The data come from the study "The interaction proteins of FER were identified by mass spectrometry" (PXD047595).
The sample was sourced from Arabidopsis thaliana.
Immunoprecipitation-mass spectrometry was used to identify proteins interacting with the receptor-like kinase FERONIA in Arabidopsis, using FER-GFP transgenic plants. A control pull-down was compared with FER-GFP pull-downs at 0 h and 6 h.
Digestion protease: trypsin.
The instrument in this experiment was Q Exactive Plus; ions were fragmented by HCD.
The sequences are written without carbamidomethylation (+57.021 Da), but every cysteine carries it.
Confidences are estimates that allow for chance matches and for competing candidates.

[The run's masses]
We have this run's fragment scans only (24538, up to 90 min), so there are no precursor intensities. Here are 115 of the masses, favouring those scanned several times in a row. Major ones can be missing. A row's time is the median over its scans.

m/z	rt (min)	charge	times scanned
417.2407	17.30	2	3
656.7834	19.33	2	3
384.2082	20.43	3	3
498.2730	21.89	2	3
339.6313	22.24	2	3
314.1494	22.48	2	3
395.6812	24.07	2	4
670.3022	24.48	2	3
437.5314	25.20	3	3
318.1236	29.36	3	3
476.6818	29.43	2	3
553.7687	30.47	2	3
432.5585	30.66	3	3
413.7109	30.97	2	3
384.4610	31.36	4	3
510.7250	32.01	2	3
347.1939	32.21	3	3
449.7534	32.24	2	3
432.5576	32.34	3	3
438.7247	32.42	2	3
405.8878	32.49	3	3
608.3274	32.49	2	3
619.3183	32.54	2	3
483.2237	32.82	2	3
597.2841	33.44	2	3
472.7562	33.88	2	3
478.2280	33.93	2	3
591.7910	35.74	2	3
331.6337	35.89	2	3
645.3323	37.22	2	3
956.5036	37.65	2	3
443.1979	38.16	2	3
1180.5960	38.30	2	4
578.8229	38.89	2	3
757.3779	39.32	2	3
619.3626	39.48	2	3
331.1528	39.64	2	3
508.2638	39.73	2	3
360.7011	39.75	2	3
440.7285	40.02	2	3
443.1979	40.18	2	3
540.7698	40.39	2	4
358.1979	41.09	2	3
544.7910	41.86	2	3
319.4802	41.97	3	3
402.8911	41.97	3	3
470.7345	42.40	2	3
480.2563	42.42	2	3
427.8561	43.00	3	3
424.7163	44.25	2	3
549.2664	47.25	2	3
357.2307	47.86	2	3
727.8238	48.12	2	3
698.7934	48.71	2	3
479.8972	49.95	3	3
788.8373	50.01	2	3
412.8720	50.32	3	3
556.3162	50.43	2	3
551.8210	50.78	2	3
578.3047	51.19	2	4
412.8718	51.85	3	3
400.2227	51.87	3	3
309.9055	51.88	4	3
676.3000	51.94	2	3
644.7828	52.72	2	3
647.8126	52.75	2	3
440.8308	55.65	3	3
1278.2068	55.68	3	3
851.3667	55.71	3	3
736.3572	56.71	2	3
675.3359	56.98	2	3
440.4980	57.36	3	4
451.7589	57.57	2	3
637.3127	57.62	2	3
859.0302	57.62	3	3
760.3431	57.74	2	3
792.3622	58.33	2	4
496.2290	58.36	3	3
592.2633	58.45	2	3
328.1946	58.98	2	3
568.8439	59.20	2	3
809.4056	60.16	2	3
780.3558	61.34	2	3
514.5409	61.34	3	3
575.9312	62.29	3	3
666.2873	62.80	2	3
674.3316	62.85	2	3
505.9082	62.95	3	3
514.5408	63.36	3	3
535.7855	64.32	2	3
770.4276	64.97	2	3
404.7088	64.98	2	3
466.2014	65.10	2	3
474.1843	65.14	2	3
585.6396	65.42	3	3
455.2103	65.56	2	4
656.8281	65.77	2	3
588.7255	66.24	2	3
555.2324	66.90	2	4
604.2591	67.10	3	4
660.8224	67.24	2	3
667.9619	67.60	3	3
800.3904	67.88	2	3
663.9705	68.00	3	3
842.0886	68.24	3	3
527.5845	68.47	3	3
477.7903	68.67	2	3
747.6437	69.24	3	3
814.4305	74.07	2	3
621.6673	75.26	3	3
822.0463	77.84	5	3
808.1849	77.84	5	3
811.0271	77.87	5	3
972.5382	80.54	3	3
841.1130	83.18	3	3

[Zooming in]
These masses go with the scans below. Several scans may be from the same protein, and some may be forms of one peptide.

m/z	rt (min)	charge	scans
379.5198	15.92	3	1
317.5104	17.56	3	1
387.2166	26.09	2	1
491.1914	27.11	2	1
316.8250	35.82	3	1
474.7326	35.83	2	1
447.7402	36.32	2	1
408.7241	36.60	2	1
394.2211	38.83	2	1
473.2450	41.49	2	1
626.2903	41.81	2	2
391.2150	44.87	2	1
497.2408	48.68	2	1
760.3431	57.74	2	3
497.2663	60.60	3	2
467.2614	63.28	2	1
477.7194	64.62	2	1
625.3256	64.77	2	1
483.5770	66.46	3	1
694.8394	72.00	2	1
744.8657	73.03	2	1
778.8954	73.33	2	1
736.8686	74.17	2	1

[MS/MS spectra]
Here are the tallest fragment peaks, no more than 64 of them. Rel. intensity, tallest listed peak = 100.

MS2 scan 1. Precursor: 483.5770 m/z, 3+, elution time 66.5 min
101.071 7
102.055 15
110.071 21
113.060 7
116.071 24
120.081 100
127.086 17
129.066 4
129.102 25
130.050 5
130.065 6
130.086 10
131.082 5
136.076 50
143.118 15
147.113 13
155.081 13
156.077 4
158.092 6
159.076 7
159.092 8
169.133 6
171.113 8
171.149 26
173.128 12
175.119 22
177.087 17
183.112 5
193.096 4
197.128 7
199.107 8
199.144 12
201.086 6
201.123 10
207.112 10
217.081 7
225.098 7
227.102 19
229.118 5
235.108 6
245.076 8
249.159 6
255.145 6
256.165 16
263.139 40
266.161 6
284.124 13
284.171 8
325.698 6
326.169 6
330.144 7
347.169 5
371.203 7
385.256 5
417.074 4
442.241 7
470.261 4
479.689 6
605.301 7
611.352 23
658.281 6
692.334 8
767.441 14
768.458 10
Peptide call: LGPEVNFSYASHK, confident
Matched peaks: immonium E 102.055 | immonium H 110.071 | immonium F 120.081 | y(1)-H2O 129.102 | y(1)-NH3 130.086 | immonium Y 136.076 | a(2) 143.118 | y(1) 147.113 | b(2) 171.113 | y(2)-H2O 266.161 | int GPE 284.124 | y(2) 284.171 | int PEV 326.169 | y(3) 371.203 | y(4) 442.241 | y(5) 605.301 | y(6) 692.334

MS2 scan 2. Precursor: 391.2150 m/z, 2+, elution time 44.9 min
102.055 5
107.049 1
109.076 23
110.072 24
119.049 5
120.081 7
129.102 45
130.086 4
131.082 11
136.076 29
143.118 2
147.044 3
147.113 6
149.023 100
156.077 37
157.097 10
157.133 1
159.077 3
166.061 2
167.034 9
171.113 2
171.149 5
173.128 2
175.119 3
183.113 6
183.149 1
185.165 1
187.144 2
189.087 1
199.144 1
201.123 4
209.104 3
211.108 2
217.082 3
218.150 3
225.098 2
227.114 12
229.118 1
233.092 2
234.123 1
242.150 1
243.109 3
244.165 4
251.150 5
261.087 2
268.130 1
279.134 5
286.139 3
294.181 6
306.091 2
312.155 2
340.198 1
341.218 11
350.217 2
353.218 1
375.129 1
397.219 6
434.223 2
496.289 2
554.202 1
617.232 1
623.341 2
Peptide call: GVEVGLAH, confident
Matched peaks: immonium E 102.055 | immonium H 110.072 | a(2) 129.102 | y(1) 156.077 | b(2) 157.097 | y(2)-H2O 209.104 | y(2) 227.114 | int GLA 242.150 | b(3)-H2O 268.130 | b(3) 286.139 | y(3) 340.198 | int VGLA 341.218 | y(4) 397.219 | y(5) 496.289

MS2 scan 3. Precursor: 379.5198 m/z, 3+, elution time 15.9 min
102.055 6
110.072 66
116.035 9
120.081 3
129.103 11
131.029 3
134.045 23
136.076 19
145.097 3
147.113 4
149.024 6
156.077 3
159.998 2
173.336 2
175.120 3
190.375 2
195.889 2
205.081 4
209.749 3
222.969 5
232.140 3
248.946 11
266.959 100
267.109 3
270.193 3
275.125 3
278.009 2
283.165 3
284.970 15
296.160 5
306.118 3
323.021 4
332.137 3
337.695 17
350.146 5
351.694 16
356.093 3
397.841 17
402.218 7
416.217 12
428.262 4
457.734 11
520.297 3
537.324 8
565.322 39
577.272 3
Peptide call: RLTGHHETAD, confident
Matched peaks: immonium E 102.055 | immonium H 110.072 | y(1)-H2O 116.035 | y(1) 134.045 | y(2) 205.081 | b(2) 270.193 | b(5) 2+ 283.165 | b(6) 2+ 351.694 | b(7) 2+ 416.217 | b(4) 428.262 | b(8)-H2O 2+ 457.734 | a(5) 537.324 | b(5) 565.322

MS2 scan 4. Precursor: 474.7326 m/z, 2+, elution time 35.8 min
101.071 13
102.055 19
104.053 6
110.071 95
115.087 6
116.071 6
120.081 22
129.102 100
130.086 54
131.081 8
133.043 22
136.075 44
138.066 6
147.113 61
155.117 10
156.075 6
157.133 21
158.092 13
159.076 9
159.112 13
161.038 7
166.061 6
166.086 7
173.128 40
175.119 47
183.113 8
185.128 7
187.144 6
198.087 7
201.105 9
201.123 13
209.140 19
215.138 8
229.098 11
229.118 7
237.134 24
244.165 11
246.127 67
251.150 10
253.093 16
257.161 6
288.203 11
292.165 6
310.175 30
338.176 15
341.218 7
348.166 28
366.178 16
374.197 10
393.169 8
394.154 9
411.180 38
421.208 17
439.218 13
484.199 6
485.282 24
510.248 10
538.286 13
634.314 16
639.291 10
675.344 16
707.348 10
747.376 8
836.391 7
Peptide call: CLHVEYK, confident
Matched peaks: immonium E 102.055 | immonium H 110.071 | y(1)-H2O 129.102 | y(1)-NH3 130.086 | a(1) 133.043 | immonium Y 136.075 | y(1) 147.113 | int VE-CO 201.123 | int HV-CO 209.140 | int VE 229.118 | int HV 237.134 | a(2) 246.127 | int LH 251.150 | y(2)-H2O 292.165 | y(2) 310.175 | y(5) 2+ 338.176 | int HVE-H2O 348.166 | int HVE 366.178 | b(3)-H2O 393.169 | b(3) 411.180 | y(3)-H2O 421.208 | y(3) 439.218 | b(4) 510.248 | y(4) 538.286 | b(5) 639.291 | y(5) 675.344

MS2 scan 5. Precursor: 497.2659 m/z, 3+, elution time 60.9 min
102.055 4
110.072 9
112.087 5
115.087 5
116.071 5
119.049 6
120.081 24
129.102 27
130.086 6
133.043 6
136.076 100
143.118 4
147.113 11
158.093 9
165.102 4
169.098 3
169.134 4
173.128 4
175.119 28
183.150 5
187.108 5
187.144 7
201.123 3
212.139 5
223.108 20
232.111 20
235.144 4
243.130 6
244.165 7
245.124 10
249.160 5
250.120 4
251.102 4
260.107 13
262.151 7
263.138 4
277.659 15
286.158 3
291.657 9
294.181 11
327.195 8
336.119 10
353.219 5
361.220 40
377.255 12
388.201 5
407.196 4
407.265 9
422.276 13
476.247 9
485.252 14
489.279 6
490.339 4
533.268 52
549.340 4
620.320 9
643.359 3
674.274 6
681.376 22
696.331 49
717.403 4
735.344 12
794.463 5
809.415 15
Peptide call: CVKPPVIYGDVSR, confident
Matched peaks: immonium R-NH3 112.087 | a(1) 133.043 | immonium Y 136.076 | y(1)-NH3 158.093 | int VS-H2O 169.098 | y(1) 175.119 | int VS 187.108 | a(2) 232.111 | b(4) 2+ 243.130 | y(2)-NH3 245.124 | b(2) 260.107 | y(2) 262.151 | b(5) 2+ 291.657 | int PPV 294.181 | int YGD 336.119 | y(3) 361.220 | b(3) 388.201 | int PPVI 407.265 | int VKPP 422.276 | y(4) 476.247 | b(4) 485.252 | y(5) 533.268 | b(6) 681.376 | y(6) 696.331 | b(7) 794.463 | y(7) 809.415

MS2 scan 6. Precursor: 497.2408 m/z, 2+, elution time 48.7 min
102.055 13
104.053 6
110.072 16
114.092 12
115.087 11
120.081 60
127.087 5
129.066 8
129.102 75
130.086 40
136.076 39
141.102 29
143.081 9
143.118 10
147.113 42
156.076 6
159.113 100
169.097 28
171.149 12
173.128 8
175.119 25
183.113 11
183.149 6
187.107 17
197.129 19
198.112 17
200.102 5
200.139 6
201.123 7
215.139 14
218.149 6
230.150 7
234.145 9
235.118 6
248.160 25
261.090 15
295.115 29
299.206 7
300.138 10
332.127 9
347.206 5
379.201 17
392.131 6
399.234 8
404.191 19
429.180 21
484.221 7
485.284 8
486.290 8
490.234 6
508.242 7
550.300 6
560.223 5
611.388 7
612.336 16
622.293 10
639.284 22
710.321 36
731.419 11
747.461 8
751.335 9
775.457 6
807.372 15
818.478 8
Peptide call: SVPAMEMTK, confident
Matched peaks: immonium E 102.055 | immonium M 104.053 | y(1)-H2O 129.102 | y(1)-NH3 130.086 | y(1) 147.113 | a(2) 159.113 | b(2)-H2O 169.097 | b(2) 187.107 | y(2)-H2O 230.150 | y(2) 248.160 | int PAM 300.138 | int AME 332.127 | y(3) 379.201 | int MEM 392.131 | y(7) 2+ 404.191 | int PAME 429.180 | y(4)-H2O 490.234 | y(4) 508.242 | int PAMEM 560.223 | y(5) 639.284 | y(6) 710.321 | y(7) 807.372

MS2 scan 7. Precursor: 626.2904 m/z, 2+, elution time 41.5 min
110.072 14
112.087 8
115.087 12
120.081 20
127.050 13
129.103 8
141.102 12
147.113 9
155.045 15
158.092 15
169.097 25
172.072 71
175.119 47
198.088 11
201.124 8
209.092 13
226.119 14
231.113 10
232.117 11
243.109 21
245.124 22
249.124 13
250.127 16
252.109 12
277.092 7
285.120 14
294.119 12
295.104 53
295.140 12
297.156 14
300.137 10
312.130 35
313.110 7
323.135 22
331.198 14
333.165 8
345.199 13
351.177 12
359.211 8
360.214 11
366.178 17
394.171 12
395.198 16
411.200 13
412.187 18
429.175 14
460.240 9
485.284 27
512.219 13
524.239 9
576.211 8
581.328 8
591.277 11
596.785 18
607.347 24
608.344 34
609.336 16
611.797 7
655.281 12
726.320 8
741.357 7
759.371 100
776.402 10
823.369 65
Peptide call: GNASVPAMEM[+15.9949]TK, confident
Matched peaks: y(1)-H2O 129.103 | y(1) 147.113 | b(2)-NH3 155.045 | b(2) 172.072 | b(3) 243.109 | int PAM 300.137 | b(4)-H2O 312.130 | b(4)-NH3 313.110 | y(3)-CH4SO 331.198 | y(3) 395.198 | b(5)-H2O 411.200 | y(7) 2+ 412.187 | y(4)-CH4SO 460.240 | y(4) 524.239 | y(5) 655.281 | y(6) 726.320 | y(7)-CH4SO 759.371 | y(7) 823.369

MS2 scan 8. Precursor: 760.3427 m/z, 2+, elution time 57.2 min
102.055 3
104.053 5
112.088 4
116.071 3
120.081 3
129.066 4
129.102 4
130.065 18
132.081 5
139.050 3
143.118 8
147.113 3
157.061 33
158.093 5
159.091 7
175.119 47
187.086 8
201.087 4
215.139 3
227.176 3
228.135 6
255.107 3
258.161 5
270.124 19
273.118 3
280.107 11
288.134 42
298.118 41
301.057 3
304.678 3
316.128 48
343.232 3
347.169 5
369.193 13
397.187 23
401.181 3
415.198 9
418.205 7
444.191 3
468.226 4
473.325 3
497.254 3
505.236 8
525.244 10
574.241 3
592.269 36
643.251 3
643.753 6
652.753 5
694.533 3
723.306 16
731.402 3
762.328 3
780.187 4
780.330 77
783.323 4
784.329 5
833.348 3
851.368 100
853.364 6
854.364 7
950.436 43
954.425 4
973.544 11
Peptide call: no reliable match

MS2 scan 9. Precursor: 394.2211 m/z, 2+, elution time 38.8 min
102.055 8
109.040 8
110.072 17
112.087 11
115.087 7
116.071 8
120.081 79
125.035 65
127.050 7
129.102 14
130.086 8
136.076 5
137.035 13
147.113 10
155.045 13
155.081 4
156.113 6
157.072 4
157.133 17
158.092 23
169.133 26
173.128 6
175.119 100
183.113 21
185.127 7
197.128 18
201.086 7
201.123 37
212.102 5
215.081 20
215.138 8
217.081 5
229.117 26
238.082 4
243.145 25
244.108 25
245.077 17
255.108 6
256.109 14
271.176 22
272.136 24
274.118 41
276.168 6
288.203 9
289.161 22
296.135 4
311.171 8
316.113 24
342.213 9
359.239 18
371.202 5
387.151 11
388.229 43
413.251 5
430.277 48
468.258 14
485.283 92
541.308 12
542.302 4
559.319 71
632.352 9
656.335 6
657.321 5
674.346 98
Peptide call: IDEAALR, probable
Matched peaks: immonium E 102.055 | immonium R-NH3 112.087 | y(1)-NH3 158.092 | y(1) 175.119 | a(2) 201.123 | b(2) 229.117 | y(2)-NH3 271.176 | y(2) 288.203 | int DEA 316.113 | y(3)-NH3 342.213 | y(3) 359.239 | int DEAA 387.151 | y(4)-NH3 413.251 | y(4) 430.277 | y(5)-H2O 541.308 | y(5) 559.319 | y(6)-H2O 656.335 | y(6)-NH3 657.321 | y(6) 674.346

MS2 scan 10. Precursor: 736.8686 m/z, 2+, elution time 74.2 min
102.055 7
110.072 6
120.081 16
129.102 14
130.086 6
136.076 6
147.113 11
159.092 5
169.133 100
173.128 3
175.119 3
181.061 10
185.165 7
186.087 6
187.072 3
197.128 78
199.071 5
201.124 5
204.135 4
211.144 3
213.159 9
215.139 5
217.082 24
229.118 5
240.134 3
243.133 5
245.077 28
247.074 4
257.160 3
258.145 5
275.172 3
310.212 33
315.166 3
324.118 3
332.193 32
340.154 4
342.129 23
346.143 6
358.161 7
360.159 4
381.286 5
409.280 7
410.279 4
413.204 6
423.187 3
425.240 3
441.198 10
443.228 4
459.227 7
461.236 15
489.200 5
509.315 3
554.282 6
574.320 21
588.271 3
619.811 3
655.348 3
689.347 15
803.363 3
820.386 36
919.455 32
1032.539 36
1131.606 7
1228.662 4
Peptide call: DEPVLVMDLEGQK, confident
Matched peaks: immonium E 102.055 | y(1)-H2O 129.102 | y(1)-NH3 130.086 | y(1) 147.113 | int PV-CO 169.133 | int VL-CO 185.165 | int GQ 186.087 | int EG 187.072 | int PV 197.128 | int DL-CO 201.124 | int VL 213.159 | int LE-CO 215.139 | a(2) 217.082 | int DL 229.118 | int LE 243.133 | b(2) 245.077 | int MD 247.074 | y(2)-H2O 257.160 | y(2)-NH3 258.145 | y(2) 275.172 | int PVL 310.212 | y(3)-NH3 315.166 | b(3)-H2O 324.118 | y(3) 332.193 | b(3) 342.129 | int VMD 346.143 | int DLE 358.161 | int MDL 360.159 | int PVLV 409.280 | a(4) 413.204 | b(4)-H2O 423.187 | b(4) 441.198 | y(4)-H2O 443.228 | int LVMD 459.227 | y(4) 461.236 | int MDLE 489.200 | b(5) 554.282 | y(5) 574.320 | int PVLVMD 655.348 | y(6) 689.347 | y(7)-NH3 803.363 | y(7) 820.386 | y(8) 919.455 | y(9) 1032.539 | y(10) 1131.606 | y(11) 1228.662

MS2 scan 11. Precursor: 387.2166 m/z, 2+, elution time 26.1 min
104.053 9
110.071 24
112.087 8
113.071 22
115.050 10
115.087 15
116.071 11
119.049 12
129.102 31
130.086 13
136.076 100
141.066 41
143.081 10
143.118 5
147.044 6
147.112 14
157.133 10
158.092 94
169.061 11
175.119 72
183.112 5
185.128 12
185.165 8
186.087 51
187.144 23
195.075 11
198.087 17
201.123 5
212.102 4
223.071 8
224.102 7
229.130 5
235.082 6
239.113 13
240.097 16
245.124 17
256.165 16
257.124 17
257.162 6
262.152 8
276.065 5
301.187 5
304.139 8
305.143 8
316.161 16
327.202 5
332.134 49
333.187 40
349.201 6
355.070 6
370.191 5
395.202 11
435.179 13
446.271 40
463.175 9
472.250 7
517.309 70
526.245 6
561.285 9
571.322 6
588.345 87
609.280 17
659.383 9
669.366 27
Peptide call: NAAALASR, confident
Matched peaks: immonium R-NH3 112.087 | int AA-CO 115.087 | int AA 143.081 | int AL-CO 157.133 | a(2) 158.092 | b(2)-NH3 169.061 | y(1) 175.119 | int AL 185.128 | b(2) 186.087 | a(3) 229.130 | b(3)-H2O 239.113 | b(3)-NH3 240.097 | y(2)-NH3 245.124 | int AAL 256.165 | b(3) 257.124 | y(2) 262.152 | y(3)-NH3 316.161 | int AAAL 327.202 | y(3) 333.187 | y(4) 446.271 | y(5) 517.309 | y(6)-NH3 571.322 | y(6) 588.345 | y(7) 659.383

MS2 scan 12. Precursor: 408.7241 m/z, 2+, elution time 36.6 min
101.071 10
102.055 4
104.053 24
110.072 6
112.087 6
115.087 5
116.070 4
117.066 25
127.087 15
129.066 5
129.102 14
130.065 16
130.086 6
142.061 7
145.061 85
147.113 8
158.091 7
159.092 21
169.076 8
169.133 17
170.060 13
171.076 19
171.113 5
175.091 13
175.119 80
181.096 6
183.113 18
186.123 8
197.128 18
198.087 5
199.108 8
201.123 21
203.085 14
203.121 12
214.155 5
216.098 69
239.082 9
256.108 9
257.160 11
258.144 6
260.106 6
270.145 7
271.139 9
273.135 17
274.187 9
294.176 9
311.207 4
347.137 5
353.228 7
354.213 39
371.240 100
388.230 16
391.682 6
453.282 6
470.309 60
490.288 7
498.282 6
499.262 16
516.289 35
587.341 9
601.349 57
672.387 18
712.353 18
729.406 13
Peptide call: SGAMVPVR, confident
Matched peaks: int GA-CO 101.071 | immonium M 104.053 | immonium R-NH3 112.087 | a(2) 117.066 | int GA 129.066 | b(2) 145.061 | y(1)-NH3 158.091 | int VP-CO 169.133 | int AM-CO 175.091 | y(1) 175.119 | int VP 197.128 | b(3)-H2O 198.087 | int AM 203.085 | b(3) 216.098 | y(2)-NH3 257.160 | int GAM 260.106 | y(2) 274.187 | b(4) 347.137 | y(3)-H2O 353.228 | y(3)-NH3 354.213 | y(3) 371.240 | y(4)-NH3 453.282 | y(4) 470.309 | y(5) 601.349 | y(6) 672.387 | y(7) 729.406

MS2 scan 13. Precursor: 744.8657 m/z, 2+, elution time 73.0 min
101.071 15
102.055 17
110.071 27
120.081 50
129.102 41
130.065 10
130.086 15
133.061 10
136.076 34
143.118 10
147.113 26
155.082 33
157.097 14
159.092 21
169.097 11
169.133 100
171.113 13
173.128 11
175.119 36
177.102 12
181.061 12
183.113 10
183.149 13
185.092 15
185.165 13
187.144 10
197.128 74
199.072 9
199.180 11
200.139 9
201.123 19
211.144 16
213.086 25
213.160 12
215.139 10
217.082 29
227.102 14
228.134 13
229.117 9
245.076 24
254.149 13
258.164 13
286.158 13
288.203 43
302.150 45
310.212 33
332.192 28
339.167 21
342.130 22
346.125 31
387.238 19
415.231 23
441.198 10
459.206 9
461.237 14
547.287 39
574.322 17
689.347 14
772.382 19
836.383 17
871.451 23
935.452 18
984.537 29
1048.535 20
Against scan 10, the neutral mass is about 15.99 Da heavier. Recurring here: that scan's b(2), b(3), b(4), y(1), y(3), y(4), y(5) and y(6). Moved by the same mass: scan 10's y(7) to 836.383, y(8) to 935.452, y(9) to 1048.535.
Peptide call: DEPVLVM[+15.9949]DLEGQK, confident
Matched peaks: immonium Q 101.071 | immonium E 102.055 | y(1)-H2O 129.102 | y(1)-NH3 130.086 | y(1) 147.113 | a(2) 217.082 | b(2) 245.076 | y(3) 332.192 | b(3) 342.130 | b(4) 441.198 | y(4) 461.237 | y(5) 574.322 | y(6) 689.347 | y(7)-CH4SO 772.382 | y(7) 836.383 | y(8)-CH4SO 871.451 | y(8) 935.452 | y(9)-CH4SO 984.537 | y(9) 1048.535

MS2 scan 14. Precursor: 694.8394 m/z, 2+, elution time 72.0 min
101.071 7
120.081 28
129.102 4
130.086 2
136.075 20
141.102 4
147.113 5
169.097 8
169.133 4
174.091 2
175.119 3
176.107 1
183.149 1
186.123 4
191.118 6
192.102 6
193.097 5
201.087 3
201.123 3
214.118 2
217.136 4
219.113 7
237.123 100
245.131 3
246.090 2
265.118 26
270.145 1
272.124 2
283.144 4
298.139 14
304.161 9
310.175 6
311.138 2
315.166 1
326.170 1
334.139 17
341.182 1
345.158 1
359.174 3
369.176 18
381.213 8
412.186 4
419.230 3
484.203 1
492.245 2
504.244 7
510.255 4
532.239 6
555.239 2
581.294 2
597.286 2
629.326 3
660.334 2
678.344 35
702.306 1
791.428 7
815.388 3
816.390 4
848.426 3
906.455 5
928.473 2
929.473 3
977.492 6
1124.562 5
Peptide call: TYFADIPAEAYK, confident
Matched peaks: immonium F 120.081 | y(1)-H2O 129.102 | y(1)-NH3 130.086 | immonium Y 136.075 | int PA-CO 141.102 | y(1) 147.113 | int PA 169.097 | int FA-CO 191.118 | int AE 201.087 | int FA 219.113 | a(2) 237.123 | b(2) 265.118 | int AEA 272.124 | int YF-CO 283.144 | int PAE 298.139 | y(2) 310.175 | int YF 311.138 | int DIP 326.170 | int FAD 334.139 | int PAEA 369.176 | y(3) 381.213 | b(3) 412.186 | y(4)-H2O 492.245 | y(4) 510.255 | int PAEAY 532.239 | y(5) 581.294 | y(6)-H2O 660.334 | y(6) 678.344 | y(7) 791.428 | y(8) 906.455 | y(9) 977.492 | y(10) 1124.562

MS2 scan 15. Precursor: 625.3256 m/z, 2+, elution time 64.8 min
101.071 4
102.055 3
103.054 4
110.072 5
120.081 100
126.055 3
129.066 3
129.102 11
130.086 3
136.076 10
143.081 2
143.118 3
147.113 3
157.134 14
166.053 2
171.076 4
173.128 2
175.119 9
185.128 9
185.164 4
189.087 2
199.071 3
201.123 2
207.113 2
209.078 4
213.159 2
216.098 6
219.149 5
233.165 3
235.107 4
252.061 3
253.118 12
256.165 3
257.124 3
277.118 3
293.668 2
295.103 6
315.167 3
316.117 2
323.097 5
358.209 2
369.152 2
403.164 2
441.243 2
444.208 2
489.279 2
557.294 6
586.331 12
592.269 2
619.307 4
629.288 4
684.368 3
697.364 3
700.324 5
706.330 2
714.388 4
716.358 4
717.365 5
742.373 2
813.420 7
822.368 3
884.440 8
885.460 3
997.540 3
Peptide call: ALAGQKDEALFS, confident
Matched peaks: immonium Q 101.071 | immonium E 102.055 | immonium F 120.081 | int AG 129.066 | a(2) 157.134 | b(2) 185.128 | y(2)-H2O 235.107 | y(2) 253.118 | b(3) 256.165 | int AGQ 257.124 | b(5) 441.243 | int KDEA 444.208 | b(7) 684.368 | b(8) 813.420 | b(9) 884.440 | b(10) 997.540

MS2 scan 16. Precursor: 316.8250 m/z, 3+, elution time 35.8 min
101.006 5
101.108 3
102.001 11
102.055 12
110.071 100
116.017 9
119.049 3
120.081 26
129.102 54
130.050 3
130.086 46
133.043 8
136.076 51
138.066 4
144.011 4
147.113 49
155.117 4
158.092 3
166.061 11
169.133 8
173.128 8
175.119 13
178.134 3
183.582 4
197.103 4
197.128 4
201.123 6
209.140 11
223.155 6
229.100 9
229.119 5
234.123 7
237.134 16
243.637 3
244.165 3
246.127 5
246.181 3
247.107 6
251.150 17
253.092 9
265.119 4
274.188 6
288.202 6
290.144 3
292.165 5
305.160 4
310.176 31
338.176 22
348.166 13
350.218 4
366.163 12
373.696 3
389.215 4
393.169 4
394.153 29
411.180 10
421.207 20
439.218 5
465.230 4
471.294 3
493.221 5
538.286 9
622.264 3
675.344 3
Same neutral mass as scan 4, in a different charge state and at about the same time. The peaks in common include scan 4's b(3), y(1), y(2), y(3), y(4), y(5) and y(5) 2+.
Peptide call: CLHVEYK, confident
Matched peaks: immonium K 101.108 | immonium E 102.055 | immonium H 110.071 | y(1)-H2O 129.102 | y(1)-NH3 130.086 | a(1) 133.043 | immonium Y 136.076 | y(1) 147.113 | int VE-CO 201.123 | int HV-CO 209.140 | int LH-CO 223.155 | int VE 229.119 | int HV 237.134 | a(2) 246.127 | int LH 251.150 | y(2)-H2O 292.165 | y(2) 310.176 | y(5) 2+ 338.176 | int LHV 350.218 | b(3)-H2O 393.169 | b(3) 411.180 | y(3)-H2O 421.207 | y(3) 439.218 | y(4) 538.286 | y(5) 675.344

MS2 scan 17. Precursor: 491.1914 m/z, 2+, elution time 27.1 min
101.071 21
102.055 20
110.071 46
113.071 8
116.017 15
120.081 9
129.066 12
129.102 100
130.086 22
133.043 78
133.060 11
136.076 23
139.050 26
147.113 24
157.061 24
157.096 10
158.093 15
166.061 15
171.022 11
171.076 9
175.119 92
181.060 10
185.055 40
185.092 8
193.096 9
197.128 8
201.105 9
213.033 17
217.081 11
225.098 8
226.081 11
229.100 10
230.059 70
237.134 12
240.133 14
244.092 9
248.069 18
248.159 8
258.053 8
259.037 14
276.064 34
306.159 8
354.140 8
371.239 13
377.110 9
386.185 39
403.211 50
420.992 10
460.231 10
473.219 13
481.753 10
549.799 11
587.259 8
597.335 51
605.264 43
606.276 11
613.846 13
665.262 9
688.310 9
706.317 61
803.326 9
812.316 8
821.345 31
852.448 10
Peptide call: CDTDSPMR, confident
Matched peaks: a(1) 133.043 | y(1)-NH3 158.093 | y(1) 175.119 | a(2) 248.069 | b(2)-H2O 258.053 | b(2) 276.064 | y(2) 306.159 | b(3) 377.110 | y(3)-NH3 386.185 | y(3) 403.211 | y(4)-NH3 473.219 | y(5)-H2O 587.259 | y(5) 605.264 | y(6)-H2O 688.310 | y(6) 706.317 | y(7)-H2O 803.326 | y(7) 821.345

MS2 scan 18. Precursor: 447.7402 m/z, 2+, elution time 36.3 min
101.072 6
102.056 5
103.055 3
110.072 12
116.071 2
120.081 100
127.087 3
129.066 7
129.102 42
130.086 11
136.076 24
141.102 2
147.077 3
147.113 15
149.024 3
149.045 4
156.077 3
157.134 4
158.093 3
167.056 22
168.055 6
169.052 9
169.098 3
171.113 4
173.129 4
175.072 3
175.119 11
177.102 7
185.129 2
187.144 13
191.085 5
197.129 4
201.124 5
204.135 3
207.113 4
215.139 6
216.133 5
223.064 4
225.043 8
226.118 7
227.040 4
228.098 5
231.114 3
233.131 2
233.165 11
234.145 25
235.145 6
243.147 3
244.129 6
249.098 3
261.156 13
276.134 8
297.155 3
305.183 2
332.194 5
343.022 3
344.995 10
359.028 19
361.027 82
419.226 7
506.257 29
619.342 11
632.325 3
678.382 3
Peptide call: AGFISSANK, probable
Matched peaks: a(2) 101.072 | immonium F 120.081 | b(2) 129.066 | y(1)-H2O 129.102 | y(1)-NH3 130.086 | y(1) 147.113 | y(2)-H2O 243.147 | y(2)-NH3 244.129 | y(2) 261.156 | b(3) 276.134 | y(3) 332.194 | y(4) 419.226 | y(5) 506.257 | y(6) 619.342

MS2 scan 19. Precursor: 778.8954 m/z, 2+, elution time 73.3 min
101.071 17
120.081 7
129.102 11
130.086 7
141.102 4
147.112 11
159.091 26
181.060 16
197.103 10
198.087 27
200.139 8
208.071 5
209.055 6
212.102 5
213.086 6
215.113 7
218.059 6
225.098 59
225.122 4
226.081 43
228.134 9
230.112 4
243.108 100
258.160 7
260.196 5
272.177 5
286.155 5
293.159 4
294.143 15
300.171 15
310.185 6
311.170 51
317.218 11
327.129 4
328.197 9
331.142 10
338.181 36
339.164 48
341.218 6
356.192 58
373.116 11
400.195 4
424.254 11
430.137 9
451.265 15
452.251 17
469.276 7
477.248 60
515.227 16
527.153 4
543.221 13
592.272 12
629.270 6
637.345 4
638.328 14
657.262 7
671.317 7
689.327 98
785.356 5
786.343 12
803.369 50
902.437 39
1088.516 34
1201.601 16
Peptide call: QNILWVNPDCGLK, confident
Matched peaks: a(1) 101.071 | y(1)-H2O 129.102 | y(1)-NH3 130.086 | y(1) 147.112 | immonium W 159.091 | int NI-CO 200.139 | int NP 212.102 | int PD 213.086 | a(2) 215.113 | int CG 218.059 | b(2)-H2O 225.098 | b(2)-NH3 226.081 | int NI 228.134 | b(2) 243.108 | int WV-CO 258.160 | y(2) 260.196 | int LW-CO 272.177 | int WV 286.155 | int LW 300.171 | int VNP 311.170 | y(3) 317.218 | int NPD 327.129 | a(3) 328.197 | int CGL 331.142 | b(3)-H2O 338.181 | b(3)-NH3 339.164 | int NIL 341.218 | b(3) 356.192 | int PDC 373.116 | int WVN 400.195 | int PDCG 430.137 | b(4)-H2O 451.265 | b(4)-NH3 452.251 | b(4) 469.276 | y(4) 477.248 | int PDCGL 543.221 | y(5) 592.272 | b(5)-H2O 637.345 | b(5)-NH3 638.328 | y(6)-H2O 671.317 | y(6) 689.327 | y(7)-H2O 785.356 | y(7)-NH3 786.343 | y(7) 803.369 | y(8) 902.437 | y(9) 1088.516 | y(10) 1201.601

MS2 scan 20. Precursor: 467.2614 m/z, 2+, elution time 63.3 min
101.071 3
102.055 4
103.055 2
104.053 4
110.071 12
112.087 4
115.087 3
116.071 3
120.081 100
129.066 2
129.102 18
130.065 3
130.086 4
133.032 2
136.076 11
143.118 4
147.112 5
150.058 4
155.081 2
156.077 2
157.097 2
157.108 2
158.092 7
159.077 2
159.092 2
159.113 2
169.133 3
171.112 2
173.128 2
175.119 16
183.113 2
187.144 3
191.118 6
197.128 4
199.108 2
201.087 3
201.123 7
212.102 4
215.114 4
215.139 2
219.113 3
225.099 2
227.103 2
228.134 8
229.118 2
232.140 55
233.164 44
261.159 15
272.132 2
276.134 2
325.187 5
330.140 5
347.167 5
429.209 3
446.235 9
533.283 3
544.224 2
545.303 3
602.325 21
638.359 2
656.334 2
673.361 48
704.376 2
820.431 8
Peptide call: LFAGVVDGR, confident
Matched peaks: int AG-CO 101.071 | immonium R-NH3 112.087 | immonium F 120.081 | int AG 129.066 | int GV-CO 129.102 | int GV 157.097 | y(1)-H2O 157.108 | y(1)-NH3 158.092 | y(1) 175.119 | int FA-CO 191.118 | y(2)-NH3 215.114 | int FA 219.113 | int AGV 228.134 | y(2) 232.140 | a(2) 233.164 | b(2) 261.159 | int FAG 276.134 | y(3)-NH3 330.140 | y(3) 347.167 | y(4)-NH3 429.209 | y(4) 446.235 | y(5) 545.303 | y(6) 602.325 | y(7)-NH3 656.334 | y(7) 673.361 | y(8) 820.431

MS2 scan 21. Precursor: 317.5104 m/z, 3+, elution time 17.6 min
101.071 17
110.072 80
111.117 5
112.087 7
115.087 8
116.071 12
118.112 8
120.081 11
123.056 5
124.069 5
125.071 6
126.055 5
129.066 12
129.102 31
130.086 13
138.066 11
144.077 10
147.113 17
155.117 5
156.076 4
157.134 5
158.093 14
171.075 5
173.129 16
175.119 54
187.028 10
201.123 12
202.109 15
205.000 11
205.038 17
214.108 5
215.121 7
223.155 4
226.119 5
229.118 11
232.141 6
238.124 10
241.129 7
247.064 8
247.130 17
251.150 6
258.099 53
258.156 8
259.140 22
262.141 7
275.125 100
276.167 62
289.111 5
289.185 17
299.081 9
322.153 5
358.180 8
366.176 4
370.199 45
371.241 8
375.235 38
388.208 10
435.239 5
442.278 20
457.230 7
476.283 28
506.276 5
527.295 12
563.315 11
Peptide call: HHLSTVTR, confident
Matched peaks: immonium H 110.072 | immonium R-NH3 112.087 | b(2) 2+ 138.066 | y(1)-NH3 158.093 | int LS-CO 173.129 | y(1) 175.119 | int LS 201.123 | int HL-CO 223.155 | b(4)-H2O 2+ 229.118 | b(4) 2+ 238.124 | a(2) 247.130 | int HL 251.150 | y(2)-H2O 258.156 | y(2)-NH3 259.140 | b(2) 275.125 | y(2) 276.167 | b(3)-H2O 370.199 | y(3) 375.235 | b(3) 388.208 | b(4)-H2O 457.230 | y(4) 476.283 | y(5) 563.315

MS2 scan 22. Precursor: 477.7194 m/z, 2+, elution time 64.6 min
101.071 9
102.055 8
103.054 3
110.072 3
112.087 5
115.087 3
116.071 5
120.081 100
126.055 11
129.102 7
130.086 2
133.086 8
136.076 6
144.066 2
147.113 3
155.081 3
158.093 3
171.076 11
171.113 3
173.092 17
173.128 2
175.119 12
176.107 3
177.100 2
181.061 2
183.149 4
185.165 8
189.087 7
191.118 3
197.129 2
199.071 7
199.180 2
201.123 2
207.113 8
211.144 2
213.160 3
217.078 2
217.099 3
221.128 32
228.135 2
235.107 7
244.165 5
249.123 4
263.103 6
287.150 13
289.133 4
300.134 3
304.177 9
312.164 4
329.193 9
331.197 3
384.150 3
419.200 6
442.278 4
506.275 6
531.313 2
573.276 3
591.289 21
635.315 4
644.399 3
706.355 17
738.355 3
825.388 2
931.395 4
Peptide call: ESFDFRPG, confident
Matched peaks: a(1) 102.055 | immonium R-NH3 112.087 | immonium F 120.081 | y(2)-H2O 155.081 | y(2) 173.092 | a(2) 189.087 | b(2)-H2O 199.071 | y(3)-NH3 312.164 | y(3) 329.193 | int DFR 419.200 | y(5)-H2O 573.276 | y(5) 591.289 | y(6) 738.355 | y(7) 825.388

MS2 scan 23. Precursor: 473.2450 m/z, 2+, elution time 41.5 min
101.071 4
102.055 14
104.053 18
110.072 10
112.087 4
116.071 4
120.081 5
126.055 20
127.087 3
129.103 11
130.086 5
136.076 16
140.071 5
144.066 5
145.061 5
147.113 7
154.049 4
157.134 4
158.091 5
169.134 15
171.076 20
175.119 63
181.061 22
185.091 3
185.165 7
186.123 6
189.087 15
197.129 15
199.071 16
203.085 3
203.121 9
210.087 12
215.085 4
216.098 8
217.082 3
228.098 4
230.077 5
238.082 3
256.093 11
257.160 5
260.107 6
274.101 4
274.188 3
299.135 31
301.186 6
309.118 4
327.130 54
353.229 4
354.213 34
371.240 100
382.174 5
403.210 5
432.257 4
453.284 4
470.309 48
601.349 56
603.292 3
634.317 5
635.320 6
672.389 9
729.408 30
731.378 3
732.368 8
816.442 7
Relative to scan 12, this peptide measures about 129.04 Da heavier. The peaks in common include that scan's y(1), y(2), y(3), y(4), y(5), y(6) and y(7). Shifted by that mass: scan 12's b(2) to 274.101 (b(3) here).
Peptide call: ESGAMVPVR, confident
Matched peaks: a(1) 102.055 | immonium M 104.053 | immonium R-NH3 112.087 | int SG 145.061 | y(1)-NH3 158.091 | int VP-CO 169.134 | y(1) 175.119 | a(2) 189.087 | int VP 197.129 | b(2)-H2O 199.071 | int AM 203.085 | int SGA 216.098 | b(2) 217.082 | b(3)-H2O 256.093 | y(2)-NH3 257.160 | int GAM 260.107 | b(3) 274.101 | y(2) 274.188 | b(4)-H2O 327.130 | y(3)-H2O 353.229 | y(3)-NH3 354.213 | y(3) 371.240 | y(4)-NH3 453.284 | y(4) 470.309 | y(5) 601.349 | y(6) 672.389 | y(7) 729.408 | y(8) 816.442

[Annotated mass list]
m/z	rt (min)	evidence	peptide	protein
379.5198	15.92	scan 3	RLTGHHETAD	GLN1-2 (or a close relative)
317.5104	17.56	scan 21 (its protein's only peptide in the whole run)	HHLSTVTR	Multiple inositol polyphosphate phosphatase 1 (A0A7G2DS08) (rests on one peptide)
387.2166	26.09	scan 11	NAAALASR	MS1
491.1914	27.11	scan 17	CDTDSPMR	RPSaA
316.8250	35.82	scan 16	CLHVEYK	KCR1
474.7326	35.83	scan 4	CLHVEYK	KCR1
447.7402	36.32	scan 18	AGFISSANK	GER3
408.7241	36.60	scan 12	SGAMVPVR	METK4
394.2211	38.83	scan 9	IDEAALR	MS1 (or a close relative)
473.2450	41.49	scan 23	ESGAMVPVR	METK4
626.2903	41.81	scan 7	GNASVPAMEM[+15.9949]TK	MS1 (or a close relative)
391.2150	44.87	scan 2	GVEVGLAH	PSAL
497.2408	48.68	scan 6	SVPAMEMTK	MS1 (or a close relative)
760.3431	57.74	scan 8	not assigned	-
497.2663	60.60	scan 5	CVKPPVIYGDVSR	MS1 (or a close relative)
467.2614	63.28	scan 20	LFAGVVDGR	MS1 (or a close relative)
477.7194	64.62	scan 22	ESFDFRPG	METK4 (or a close relative)
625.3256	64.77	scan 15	ALAGQKDEALFS	MS1
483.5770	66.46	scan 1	LGPEVNFSYASHK	MS1
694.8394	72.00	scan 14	TYFADIPAEAYK	MS1 (or a close relative)
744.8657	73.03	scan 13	DEPVLVM[+15.9949]DLEGQK	MS1
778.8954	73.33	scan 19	QNILWVNPDCGLK	MS1 (or a close relative)
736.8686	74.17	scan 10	DEPVLVMDLEGQK	MS1

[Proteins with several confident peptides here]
- Scans 1, 5, 6, 7, 9, 10, 11, 13, 14, 15, 19 and 20: 11 peptides of 5-methyltetrahydropteroyltriglutamate--homocysteine methyltransferase 1 (MS1, O50008). These scans cover residues 100-111, 124-136, 206-218, 242-253, 288-296, 367-378, 380-387, 522-534, 604-610 and 724-736 of its 765 residues. 7 of the peptides could also come from a close relative.
- Scans 12, 22 and 23: 3 peptides of S-adenosylmethionine synthase 4 (METK4, Q9LUT2). These scans cover residues 179-187 and 339-346 of its 393 residues. 1 of the peptides could also come from a close relative.